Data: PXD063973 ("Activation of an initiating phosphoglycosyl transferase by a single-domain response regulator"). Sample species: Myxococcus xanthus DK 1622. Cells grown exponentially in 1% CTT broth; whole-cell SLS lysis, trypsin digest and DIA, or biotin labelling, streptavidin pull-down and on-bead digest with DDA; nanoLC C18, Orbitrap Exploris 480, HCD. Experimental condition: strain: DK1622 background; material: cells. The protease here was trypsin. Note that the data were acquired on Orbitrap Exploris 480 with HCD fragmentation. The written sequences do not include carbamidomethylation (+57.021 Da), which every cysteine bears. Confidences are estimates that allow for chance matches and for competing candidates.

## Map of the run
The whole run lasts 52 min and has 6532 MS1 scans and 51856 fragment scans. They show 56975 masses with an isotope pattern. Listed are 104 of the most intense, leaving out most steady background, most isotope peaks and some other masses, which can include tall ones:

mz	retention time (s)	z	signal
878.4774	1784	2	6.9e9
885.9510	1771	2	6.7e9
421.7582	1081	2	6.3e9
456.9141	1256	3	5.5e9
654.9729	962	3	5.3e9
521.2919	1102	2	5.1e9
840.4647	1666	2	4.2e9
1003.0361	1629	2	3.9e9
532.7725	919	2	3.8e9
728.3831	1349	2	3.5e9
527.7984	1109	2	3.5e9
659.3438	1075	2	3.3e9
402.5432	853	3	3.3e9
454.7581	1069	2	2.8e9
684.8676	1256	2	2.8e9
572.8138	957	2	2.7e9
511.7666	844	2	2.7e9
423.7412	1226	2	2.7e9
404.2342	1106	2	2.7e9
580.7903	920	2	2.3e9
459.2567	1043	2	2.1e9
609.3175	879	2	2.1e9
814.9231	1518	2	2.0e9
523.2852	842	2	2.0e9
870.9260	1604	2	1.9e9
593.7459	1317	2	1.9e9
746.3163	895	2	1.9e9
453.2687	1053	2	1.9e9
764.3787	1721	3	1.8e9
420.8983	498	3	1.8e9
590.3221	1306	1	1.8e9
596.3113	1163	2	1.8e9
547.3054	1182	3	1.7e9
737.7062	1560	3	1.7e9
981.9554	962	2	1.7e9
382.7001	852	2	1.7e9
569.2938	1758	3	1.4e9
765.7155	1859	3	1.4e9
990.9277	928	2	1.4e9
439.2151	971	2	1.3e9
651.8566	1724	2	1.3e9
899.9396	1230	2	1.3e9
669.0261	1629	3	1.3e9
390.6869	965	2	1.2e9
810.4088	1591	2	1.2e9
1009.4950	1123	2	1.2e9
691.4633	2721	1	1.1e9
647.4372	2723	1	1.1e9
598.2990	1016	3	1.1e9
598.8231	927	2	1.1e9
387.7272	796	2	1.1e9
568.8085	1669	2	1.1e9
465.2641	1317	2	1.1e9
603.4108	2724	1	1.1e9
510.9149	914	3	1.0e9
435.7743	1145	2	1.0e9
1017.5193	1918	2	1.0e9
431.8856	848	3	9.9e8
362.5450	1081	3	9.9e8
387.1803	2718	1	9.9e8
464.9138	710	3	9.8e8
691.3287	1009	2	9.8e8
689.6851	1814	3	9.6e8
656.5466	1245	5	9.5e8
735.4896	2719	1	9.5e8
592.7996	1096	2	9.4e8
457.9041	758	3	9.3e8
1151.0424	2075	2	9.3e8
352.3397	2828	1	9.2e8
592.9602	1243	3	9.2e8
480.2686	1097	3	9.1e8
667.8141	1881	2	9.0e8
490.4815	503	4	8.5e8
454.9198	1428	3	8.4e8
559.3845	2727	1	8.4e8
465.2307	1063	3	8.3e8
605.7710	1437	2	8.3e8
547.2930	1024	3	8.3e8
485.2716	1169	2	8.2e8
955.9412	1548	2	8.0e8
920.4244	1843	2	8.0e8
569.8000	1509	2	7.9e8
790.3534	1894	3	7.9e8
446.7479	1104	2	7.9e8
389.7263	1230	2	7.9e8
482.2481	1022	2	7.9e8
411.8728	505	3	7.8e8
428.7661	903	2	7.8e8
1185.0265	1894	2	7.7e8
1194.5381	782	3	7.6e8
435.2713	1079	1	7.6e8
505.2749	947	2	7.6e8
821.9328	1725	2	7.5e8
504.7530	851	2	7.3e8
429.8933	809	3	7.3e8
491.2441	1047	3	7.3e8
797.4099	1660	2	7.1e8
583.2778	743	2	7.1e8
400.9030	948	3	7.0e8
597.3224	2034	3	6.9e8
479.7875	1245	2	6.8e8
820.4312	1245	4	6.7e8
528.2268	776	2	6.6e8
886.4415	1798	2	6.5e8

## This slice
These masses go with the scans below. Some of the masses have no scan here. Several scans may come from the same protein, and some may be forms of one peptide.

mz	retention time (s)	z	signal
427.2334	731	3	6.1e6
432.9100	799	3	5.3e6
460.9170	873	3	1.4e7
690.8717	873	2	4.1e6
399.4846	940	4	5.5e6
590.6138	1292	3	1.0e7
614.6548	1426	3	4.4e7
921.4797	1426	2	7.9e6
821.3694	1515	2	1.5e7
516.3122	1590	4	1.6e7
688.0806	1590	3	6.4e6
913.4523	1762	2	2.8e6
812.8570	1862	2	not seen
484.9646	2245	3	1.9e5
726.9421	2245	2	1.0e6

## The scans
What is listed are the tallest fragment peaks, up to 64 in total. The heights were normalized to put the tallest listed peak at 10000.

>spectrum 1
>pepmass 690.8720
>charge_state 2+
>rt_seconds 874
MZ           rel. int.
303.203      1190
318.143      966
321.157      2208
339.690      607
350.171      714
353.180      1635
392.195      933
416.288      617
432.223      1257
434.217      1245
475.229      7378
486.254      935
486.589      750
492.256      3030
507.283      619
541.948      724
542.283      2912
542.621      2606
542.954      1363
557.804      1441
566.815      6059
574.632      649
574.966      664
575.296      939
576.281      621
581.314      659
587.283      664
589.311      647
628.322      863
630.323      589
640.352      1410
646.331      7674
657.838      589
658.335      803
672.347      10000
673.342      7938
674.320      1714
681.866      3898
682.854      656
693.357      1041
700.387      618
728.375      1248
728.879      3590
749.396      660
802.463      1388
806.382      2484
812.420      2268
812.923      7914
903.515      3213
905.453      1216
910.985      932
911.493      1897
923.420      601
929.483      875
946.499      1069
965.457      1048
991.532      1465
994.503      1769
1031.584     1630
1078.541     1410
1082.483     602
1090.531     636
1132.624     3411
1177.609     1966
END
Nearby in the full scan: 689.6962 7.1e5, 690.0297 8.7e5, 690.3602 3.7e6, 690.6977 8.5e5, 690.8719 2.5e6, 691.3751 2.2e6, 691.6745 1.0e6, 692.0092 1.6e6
Annotated peaks: [(303.203, "y3"), (350.171, "b3"), (416.288, "y4"), (507.283, "y9-H2O++"), (557.804, "y10-H2O++"), (566.815, "y10++"), (589.311, "b10++"), (640.352, "y11++"), (681.866, "prec-H2O++"), (802.463, "y7"), (903.515, "y8"), (965.457, "b8"), (1031.584, "y9"), (1078.541, "b9"), (1132.624, "y10"), (1177.609, "b10")]
Proposed peptides: {"TFTQTKEELVGK": "high"}

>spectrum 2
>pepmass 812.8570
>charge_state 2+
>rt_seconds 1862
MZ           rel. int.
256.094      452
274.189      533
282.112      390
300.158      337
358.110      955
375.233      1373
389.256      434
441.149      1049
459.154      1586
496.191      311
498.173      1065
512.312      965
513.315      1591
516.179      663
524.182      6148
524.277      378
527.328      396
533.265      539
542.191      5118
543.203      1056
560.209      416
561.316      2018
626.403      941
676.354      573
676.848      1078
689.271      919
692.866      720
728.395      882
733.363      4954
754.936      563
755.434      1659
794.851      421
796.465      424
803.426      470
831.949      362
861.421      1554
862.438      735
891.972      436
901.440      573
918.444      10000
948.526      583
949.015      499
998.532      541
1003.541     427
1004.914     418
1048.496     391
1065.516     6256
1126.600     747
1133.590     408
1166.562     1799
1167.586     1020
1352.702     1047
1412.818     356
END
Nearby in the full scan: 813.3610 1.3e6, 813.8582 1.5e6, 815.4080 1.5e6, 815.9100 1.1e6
Annotated peaks: [(274.189, "y2"), (358.110, "b3"), (375.233, "y3"), (441.149, "b4-H2O"), (459.154, "b4"), (533.265, "y9++"), (542.191, "b5-H2O"), (560.209, "b5"), (561.316, "y4"), (676.354, "y5"), (689.271, "b6-H2O"), (733.363, "y6"), (861.421, "y7"), (918.444, "y8"), (1048.496, "y9-NH3"), (1065.516, "y9"), (1166.562, "y10")]
Proposed peptides: {"(pyro)-QMDTTFGQGDWTVR": "high"}

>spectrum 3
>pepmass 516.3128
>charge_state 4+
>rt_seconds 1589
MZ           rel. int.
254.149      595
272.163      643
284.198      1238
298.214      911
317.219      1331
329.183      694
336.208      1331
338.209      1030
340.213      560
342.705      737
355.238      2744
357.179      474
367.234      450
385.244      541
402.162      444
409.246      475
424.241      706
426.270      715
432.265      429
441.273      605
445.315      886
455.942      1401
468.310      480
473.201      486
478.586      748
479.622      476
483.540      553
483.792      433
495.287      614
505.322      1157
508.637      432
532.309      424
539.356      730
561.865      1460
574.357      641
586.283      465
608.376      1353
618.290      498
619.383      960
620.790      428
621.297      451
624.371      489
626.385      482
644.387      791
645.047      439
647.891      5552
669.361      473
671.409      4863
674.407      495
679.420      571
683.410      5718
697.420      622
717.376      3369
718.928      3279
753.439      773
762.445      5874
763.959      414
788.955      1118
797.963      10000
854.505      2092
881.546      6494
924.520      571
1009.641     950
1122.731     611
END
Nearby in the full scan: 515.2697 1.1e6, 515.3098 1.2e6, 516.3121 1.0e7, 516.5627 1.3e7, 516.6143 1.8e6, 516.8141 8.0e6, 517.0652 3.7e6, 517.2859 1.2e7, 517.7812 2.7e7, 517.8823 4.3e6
Annotated peaks: [(254.149, "int. LAS-H2O"), (272.163, "int. LAS"), (298.214, "int. LLA"), (317.219, "y3"), (336.208, "y6++"), (338.209, "b3-NH3"), (355.238, "b3"), (357.179, "int. AGDI"), (385.244, "int. LLAS"), (426.270, "int. QLLA"), (432.265, "y12+++"), (441.273, "y8++"), (445.315, "y4"), (455.942, "y13+++"), (479.622, "y14+++"), (505.322, "y9++"), (508.637, "y15+++"), (532.309, "y16+++"), (539.356, "b5"), (561.865, "y10++"), (574.357, "y5"), (608.376, "b6-H2O"), (619.383, "y11++"), (626.385, "b6"), (647.891, "y12++"), (671.409, "y6"), (674.407, "y13-H2O++"), (679.420, "b7-H2O"), (683.410, "y13++"), (697.420, "b7"), (718.928, "y14++"), (753.439, "y15-H2O++"), (762.445, "y15++"), (788.955, "y16-H2O++"), (797.963, "y16++"), (854.505, "y17++"), (881.546, "y8"), (1009.641, "y9"), (1122.731, "y10")]
Proposed peptides: {"LQLLASAAGDIKPIPEKLGK": "high"}

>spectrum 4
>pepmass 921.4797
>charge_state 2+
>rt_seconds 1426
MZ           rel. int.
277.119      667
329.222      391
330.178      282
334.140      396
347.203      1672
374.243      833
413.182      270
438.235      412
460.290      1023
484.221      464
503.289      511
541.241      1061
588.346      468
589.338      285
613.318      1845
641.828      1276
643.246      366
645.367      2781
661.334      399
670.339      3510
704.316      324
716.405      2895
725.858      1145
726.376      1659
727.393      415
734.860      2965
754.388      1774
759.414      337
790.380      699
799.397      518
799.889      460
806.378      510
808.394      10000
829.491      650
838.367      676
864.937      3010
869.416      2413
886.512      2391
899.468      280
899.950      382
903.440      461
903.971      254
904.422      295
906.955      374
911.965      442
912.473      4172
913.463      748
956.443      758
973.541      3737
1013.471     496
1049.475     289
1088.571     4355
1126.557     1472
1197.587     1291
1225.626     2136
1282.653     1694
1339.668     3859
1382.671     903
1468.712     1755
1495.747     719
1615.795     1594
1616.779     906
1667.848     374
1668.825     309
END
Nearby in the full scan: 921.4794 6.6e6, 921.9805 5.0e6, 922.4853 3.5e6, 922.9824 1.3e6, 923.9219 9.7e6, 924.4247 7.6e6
Annotated peaks: [(277.119, "int. FE"), (330.178, "y3-NH3"), (334.140, "int. FEG"), (347.203, "y3"), (374.243, "b3"), (460.290, "y4"), (503.289, "b4"), (588.346, "y5"), (613.318, "y12++"), (641.828, "y13++"), (645.367, "y6"), (661.334, "y14-H2O++"), (670.339, "y14++"), (716.405, "y7"), (725.858, "y15-H2O++"), (734.860, "y15++"), (754.388, "b7"), (799.397, "y16-H2O++"), (799.889, "y16-NH3++"), (808.394, "y16++"), (829.491, "y8"), (864.937, "y17++"), (869.416, "b8"), (886.512, "y9"), (912.473, "prec-H2O++"), (956.443, "b9"), (973.541, "y10"), (1013.471, "b10"), (1088.571, "y11"), (1126.557, "b11"), (1197.587, "b12"), (1225.626, "y12"), (1282.653, "y13"), (1339.668, "y14"), (1382.671, "b14"), (1468.712, "y15"), (1495.747, "b15"), (1615.795, "y16"), (1667.848, "b17")]
Proposed peptides: {"ILFEGGHDSGLAGQITAR": "high"}

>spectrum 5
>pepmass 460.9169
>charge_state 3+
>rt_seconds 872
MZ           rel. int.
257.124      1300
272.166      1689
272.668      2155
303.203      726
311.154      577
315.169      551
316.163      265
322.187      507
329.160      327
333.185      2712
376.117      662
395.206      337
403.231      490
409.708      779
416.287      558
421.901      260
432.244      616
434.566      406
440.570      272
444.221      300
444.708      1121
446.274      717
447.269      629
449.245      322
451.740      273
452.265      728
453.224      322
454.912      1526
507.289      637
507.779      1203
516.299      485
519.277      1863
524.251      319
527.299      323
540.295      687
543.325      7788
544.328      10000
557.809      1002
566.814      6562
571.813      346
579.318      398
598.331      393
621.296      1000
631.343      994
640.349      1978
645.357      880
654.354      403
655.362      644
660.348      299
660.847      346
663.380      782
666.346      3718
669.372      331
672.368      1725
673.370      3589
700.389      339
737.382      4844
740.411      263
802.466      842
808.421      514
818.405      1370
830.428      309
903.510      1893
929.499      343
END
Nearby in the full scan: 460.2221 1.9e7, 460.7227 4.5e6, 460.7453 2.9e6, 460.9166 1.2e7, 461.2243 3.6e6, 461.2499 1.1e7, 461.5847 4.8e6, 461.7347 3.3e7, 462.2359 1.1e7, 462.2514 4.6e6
The same neutral mass as scan 1, in a different charge state and at about the same time. Shared peaks include scan 1's y3, y4, y7, y8, y10++ and y11++.
Annotated peaks: [(303.203, "y3"), (409.708, "b7-H2O++"), (416.287, "y4"), (452.265, "y8++"), (454.912, "prec-H2O+++"), (507.289, "y9-H2O++"), (507.779, "y9-NH3++"), (557.809, "y10-H2O++"), (566.814, "y10++"), (631.343, "y11-H2O++"), (640.349, "y11++"), (802.466, "y7"), (818.405, "b7-H2O"), (903.510, "y8")]
Proposed peptides: {"TFTQTKEELVGK": "high"}
Likely co-fragmented peptide: DMEPIGTR/2 at m/z 459.72, with y3 333.185, b3 376.117, y4 446.274, y5 543.325, y6 672.368

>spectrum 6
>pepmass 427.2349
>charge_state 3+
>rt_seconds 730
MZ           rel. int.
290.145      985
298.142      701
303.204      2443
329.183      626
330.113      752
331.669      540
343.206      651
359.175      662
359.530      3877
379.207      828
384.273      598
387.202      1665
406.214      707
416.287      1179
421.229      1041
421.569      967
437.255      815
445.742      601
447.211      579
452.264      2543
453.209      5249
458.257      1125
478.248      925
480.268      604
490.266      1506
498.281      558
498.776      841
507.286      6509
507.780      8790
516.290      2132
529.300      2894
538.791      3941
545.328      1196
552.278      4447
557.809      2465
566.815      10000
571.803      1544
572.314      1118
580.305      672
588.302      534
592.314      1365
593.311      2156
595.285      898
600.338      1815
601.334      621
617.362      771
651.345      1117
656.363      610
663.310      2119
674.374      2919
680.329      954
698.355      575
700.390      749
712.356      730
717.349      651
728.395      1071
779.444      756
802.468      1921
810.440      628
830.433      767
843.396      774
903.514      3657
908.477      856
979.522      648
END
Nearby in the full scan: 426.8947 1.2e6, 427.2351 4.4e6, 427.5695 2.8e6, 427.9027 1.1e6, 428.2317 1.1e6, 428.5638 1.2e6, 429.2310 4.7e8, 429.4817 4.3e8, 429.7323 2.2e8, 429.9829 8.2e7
Relative to scan 5, this peptide measures about 101.05 Da lighter. Recurring here: scan 5's y3, y4, y7, y8, y8++ and y10++.
Annotated peaks: [(303.204, "y3"), (329.183, "y6-NH3++"), (359.175, "b3-H2O"), (416.287, "y4"), (421.229, "prec-H2O+++"), (452.264, "y8++"), (507.286, "y9-H2O++"), (507.780, "y9-NH3++"), (516.290, "y9++"), (538.791, "b9++"), (545.328, "y5"), (557.809, "y10-H2O++"), (566.815, "y10++"), (656.363, "y6-H2O"), (674.374, "y6"), (717.349, "b6-H2O"), (802.468, "y7"), (903.514, "y8")]
Proposed peptides: {"FTQTKEELVGK": "high"}

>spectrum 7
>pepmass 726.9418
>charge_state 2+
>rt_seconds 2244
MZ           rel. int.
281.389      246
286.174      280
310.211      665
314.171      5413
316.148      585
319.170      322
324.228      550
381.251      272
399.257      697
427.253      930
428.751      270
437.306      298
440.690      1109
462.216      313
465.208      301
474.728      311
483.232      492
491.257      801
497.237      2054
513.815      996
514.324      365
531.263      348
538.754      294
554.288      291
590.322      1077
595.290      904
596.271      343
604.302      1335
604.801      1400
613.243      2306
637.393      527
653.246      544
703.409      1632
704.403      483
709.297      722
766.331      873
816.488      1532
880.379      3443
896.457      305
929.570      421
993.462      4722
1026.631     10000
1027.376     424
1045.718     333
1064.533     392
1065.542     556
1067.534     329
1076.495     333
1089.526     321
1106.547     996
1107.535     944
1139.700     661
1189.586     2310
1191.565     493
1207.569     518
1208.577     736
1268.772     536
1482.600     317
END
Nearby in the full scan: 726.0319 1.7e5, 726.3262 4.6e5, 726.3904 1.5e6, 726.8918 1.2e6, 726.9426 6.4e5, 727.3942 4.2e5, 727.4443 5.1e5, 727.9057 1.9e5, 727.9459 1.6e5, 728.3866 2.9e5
Annotated peaks: [(286.174, "a3"), (314.171, "b3"), (319.170, "y3"), (324.228, "int. LPI"), (399.257, "a4"), (427.253, "b4"), (491.257, "y5"), (513.815, "y10++"), (590.322, "y6"), (637.393, "b6"), (703.409, "y7"), (816.488, "y8"), (929.570, "y9"), (1026.631, "y10"), (1139.700, "y11"), (1268.772, "y12")]
Proposed peptides: {"LAELPIILVTASGR": "high"}

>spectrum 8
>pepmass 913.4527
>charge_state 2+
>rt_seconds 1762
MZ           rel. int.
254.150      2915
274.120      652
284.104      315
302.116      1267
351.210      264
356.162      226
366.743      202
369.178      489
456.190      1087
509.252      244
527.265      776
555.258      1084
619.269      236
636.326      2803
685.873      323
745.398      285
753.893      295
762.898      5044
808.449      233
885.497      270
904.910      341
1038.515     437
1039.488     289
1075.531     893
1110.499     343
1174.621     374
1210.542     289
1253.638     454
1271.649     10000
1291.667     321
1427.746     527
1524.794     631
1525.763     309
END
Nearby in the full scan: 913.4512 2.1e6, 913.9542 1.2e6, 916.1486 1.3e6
Annotated peaks: [(254.150, "int. PGV"), (274.120, "a2"), (284.104, "b2-H2O"), (302.116, "b2"), (456.190, "b4"), (527.265, "a5"), (555.258, "b5"), (636.326, "y12++"), (685.873, "y13++"), (753.893, "y15-H2O++"), (762.898, "y15++"), (1075.531, "y10"), (1253.638, "y12-H2O"), (1271.649, "y12"), (1427.746, "y14"), (1524.794, "y15")]
Proposed peptides: {"DWPGVPVGNEEGELISK": "fairly high"}

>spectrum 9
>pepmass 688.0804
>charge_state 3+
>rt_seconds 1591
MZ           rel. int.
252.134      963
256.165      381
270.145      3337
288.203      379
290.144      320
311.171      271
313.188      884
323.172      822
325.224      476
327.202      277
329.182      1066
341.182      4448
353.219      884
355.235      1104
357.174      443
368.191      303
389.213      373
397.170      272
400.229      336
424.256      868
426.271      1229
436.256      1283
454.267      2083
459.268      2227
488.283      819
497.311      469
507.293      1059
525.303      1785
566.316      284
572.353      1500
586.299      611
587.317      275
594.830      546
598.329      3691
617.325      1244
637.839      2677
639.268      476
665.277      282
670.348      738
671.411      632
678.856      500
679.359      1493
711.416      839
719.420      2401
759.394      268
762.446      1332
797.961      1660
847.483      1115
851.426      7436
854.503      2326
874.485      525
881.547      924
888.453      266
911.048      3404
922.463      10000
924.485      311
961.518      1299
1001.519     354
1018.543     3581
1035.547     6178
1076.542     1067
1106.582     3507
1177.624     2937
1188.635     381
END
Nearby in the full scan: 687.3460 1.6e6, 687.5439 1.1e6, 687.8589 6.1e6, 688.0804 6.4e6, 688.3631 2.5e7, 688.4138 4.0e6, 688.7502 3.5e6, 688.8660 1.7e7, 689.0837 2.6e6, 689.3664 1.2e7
The same neutral mass as scan 3, in a different charge state and at about the same time. Recurring here: scan 3's b3, y6, y8, y15++, y16++ and y17++.
Annotated peaks: [(327.202, "y6-H2O++"), (355.235, "b3"), (671.411, "y6"), (762.446, "y15++"), (797.961, "y16++"), (854.503, "y17++"), (881.547, "y8"), (911.048, "y18++")]
Proposed peptides: {"LQLLASAAGDIKPIPEKLGK": "fairly high"}
Likely co-fragmented peptide: TPAALAYAEVVDR/2 at m/z 688.36, with b3 270.145, y2 290.144, b4 341.182, y3 389.213, b5 454.267, y4 488.283, b6 525.303, y5 617.325, y7 851.426, b9 888.453, y8 922.463, y9 1035.547, y10 1106.582, y11 1177.624

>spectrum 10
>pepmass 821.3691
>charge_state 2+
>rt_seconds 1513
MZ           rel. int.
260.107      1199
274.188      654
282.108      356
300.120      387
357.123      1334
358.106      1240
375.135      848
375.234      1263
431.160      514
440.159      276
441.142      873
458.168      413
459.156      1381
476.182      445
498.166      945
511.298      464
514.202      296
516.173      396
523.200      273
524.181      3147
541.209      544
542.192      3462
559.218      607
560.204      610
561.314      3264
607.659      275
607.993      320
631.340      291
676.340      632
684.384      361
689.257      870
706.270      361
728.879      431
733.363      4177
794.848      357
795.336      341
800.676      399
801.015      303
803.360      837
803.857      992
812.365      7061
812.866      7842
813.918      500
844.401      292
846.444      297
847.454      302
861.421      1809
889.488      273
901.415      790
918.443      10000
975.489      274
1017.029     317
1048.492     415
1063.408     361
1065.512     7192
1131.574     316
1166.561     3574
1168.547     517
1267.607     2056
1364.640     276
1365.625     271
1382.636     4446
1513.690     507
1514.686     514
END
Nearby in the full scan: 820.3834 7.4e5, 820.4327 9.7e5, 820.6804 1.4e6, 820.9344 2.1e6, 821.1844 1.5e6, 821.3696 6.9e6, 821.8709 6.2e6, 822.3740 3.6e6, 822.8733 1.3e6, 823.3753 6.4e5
Relative to scan 2, this peptide measures about 17.02 Da heavier. Shared peaks include scan 2's y3, y4, y5, y6, y7, y8, y9 and y10. Shifted by that mass: scan 2's b3 to 375.135, b4 to 476.182.
Annotated peaks: [(260.107, "b2"), (274.188, "y2"), (357.123, "b3-H2O"), (358.106, "b3-NH3"), (375.135, "b3"), (375.234, "y3"), (458.168, "b4-H2O"), (459.156, "b4-NH3"), (476.182, "b4"), (559.218, "b5-H2O"), (560.204, "b5-NH3"), (561.314, "y4"), (676.340, "y5"), (733.363, "y6"), (812.365, "prec-H2O++"), (812.866, "prec-H2O++ isotope"), (844.401, "y7-NH3"), (861.421, "y7"), (901.415, "y8-NH3"), (918.443, "y8"), (1048.492, "y9-NH3"), (1063.408, "b10-H2O"), (1065.512, "y9"), (1166.561, "y10"), (1267.607, "y11"), (1382.636, "y12")]
Proposed peptides: {"QMDTTFGQGDWTVR": "high"}
Likely co-fragmented peptide: RGQGPETTIVHHAAPAPVAASVGVEYTAPAAPR/4 at m/z 820.43, with y5 511.298, y8 846.444, y9 975.489, y11 1131.574

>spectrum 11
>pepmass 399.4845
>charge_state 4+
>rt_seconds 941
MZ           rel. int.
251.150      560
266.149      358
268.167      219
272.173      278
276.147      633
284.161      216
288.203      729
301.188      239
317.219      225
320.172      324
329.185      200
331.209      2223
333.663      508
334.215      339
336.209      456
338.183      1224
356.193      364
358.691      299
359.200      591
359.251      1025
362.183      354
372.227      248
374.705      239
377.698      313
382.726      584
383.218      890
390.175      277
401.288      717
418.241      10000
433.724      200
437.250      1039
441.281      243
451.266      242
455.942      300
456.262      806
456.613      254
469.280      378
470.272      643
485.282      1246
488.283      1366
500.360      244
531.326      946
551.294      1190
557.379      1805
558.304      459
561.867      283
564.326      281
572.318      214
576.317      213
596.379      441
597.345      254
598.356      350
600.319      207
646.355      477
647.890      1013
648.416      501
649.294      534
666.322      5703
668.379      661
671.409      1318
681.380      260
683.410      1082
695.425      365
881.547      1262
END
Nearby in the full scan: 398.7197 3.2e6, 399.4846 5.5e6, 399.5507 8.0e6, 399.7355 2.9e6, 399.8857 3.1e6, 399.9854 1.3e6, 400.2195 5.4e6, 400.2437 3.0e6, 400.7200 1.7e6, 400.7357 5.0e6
Compared with scan 3, the neutral mass is about 467.31 Da lighter. Shared peaks include that scan's y6, y6++, y8, y8++, y10++, y12++, y13++ and y13+++.
Annotated peaks: [(317.219, "y3"), (336.209, "y6++"), (441.281, "y8++"), (455.942, "y13+++"), (561.867, "y10++"), (647.890, "y12++"), (671.409, "y6"), (683.410, "y13++"), (881.547, "y8")]
Proposed peptides: {"ASAAGDIKPIPEKLGK": "fairly high"}

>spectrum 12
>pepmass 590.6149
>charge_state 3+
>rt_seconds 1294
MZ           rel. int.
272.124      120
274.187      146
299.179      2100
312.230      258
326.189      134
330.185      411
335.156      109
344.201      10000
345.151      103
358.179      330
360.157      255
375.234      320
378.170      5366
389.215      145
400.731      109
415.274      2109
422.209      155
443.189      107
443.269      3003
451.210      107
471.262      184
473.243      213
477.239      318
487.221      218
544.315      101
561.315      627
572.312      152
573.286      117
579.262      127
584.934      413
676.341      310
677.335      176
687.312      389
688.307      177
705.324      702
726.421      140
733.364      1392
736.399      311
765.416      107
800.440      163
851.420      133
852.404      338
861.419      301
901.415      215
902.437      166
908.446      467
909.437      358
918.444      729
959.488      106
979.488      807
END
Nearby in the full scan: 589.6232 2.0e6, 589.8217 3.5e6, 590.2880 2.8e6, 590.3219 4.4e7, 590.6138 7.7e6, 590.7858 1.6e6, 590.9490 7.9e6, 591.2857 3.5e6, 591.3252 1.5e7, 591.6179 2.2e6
Compared with scan 10, this peptide measures about 128.10 Da heavier. The peaks in common include that scan's y2, y3, y4, y5, y6, y7 and y8.
Annotated peaks: [(274.187, "y2"), (358.179, "y6-H2O++"), (375.234, "y3"), (422.209, "y7-H2O++"), (451.210, "y8-NH3++"), (561.315, "y4"), (584.934, "prec-NH3+++"), (676.341, "y5"), (687.312, "b6-H2O"), (705.324, "b6"), (733.364, "y6"), (861.419, "y7"), (901.415, "y8-NH3"), (918.444, "y8")]
Proposed peptides: {"KQMDTTFGQGDWTVR": "high"}

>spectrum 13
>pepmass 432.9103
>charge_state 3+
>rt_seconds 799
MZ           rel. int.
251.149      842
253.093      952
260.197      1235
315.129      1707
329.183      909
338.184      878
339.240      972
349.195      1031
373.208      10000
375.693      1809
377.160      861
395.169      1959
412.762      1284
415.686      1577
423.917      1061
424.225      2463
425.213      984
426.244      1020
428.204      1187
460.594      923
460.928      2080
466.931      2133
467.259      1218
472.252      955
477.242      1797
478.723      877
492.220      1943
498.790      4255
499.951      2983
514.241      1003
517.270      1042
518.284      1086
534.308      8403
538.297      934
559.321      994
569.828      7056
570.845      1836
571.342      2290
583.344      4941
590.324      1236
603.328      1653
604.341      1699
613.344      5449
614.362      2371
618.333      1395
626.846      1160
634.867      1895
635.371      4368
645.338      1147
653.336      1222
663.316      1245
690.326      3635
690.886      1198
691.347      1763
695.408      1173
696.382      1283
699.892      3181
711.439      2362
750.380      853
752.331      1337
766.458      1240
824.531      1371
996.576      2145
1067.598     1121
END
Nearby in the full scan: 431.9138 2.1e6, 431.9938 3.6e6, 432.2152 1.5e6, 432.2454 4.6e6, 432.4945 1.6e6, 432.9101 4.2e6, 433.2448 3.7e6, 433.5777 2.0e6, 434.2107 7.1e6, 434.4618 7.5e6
Against scan 11, this peptide measures about 298.20 Da lighter. Moved by the same mass, divided by the ion's charge: scan 11's y6 to 373.208 (y3 here), y8 to 583.344 (y5 here), y10++ to 412.762 (y7++ here), y12++ to 498.790 (y9++ here), y13++ to 534.308 (y10++ here).
Annotated peaks: [(315.129, "int. AAGD"), (339.240, "int. IKP"), (373.208, "y3"), (412.762, "y7++"), (498.790, "y9++"), (534.308, "y10++"), (569.828, "y11++"), (583.344, "y5"), (604.341, "y12-H2O++"), (613.344, "y12++"), (711.439, "y6"), (824.531, "y7"), (996.576, "y9"), (1067.598, "y10")]
Proposed peptides: {"ASAAGDIKPIPEK": "high"}

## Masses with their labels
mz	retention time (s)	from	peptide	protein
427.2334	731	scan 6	FTQTKEELVGK	Class II aldolase/adducin domain protein (Q1CXM4)
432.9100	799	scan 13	ASAAGDIKPIPEK	Class II aldolase/adducin domain protein (Q1CXM4)
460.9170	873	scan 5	TFTQTKEELVGK	Class II aldolase/adducin domain protein (Q1CXM4)
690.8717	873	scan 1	TFTQTKEELVGK	Class II aldolase/adducin domain protein (Q1CXM4)
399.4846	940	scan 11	ASAAGDIKPIPEKLGK	Class II aldolase/adducin domain protein (Q1CXM4)
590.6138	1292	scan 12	KQMDTTFGQGDWTVR	Class II aldolase/adducin domain protein (Q1CXM4)
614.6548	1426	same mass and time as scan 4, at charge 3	ILFEGGHDSGLAGQITAR	Class II aldolase/adducin domain protein (Q1CXM4)
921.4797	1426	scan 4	ILFEGGHDSGLAGQITAR	Class II aldolase/adducin domain protein (Q1CXM4)
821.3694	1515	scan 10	QMDTTFGQGDWTVR	Class II aldolase/adducin domain protein (Q1CXM4)
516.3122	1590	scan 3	LQLLASAAGDIKPIPEKLGK	Class II aldolase/adducin domain protein (Q1CXM4)
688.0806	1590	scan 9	LQLLASAAGDIKPIPEKLGK	Class II aldolase/adducin domain protein (Q1CXM4)
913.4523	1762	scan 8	DWPGVPVGNEEGELISK	Class II aldolase/adducin domain protein (Q1CXM4)
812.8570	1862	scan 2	(pyro)-QMDTTFGQGDWTVR	Class II aldolase/adducin domain protein (Q1CXM4)
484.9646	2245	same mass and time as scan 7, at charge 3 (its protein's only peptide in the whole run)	LAELPIILVTASGR	Response regulator (Q1CWD2) (rests on one peptide)
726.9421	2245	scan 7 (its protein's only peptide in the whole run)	LAELPIILVTASGR	Response regulator (Q1CWD2) (rests on one peptide)

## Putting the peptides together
- Scans 1, 2, 3, 4, 5, 6, 8, 9, 10, 11, 12 and 13: 9 peptides of Class II aldolase/adducin domain protein (MXAN_6732, Q1CXM4). These scans cover residues 4-15, 18-32, 41-58, 155-171 and 209-228 of its 260 residues.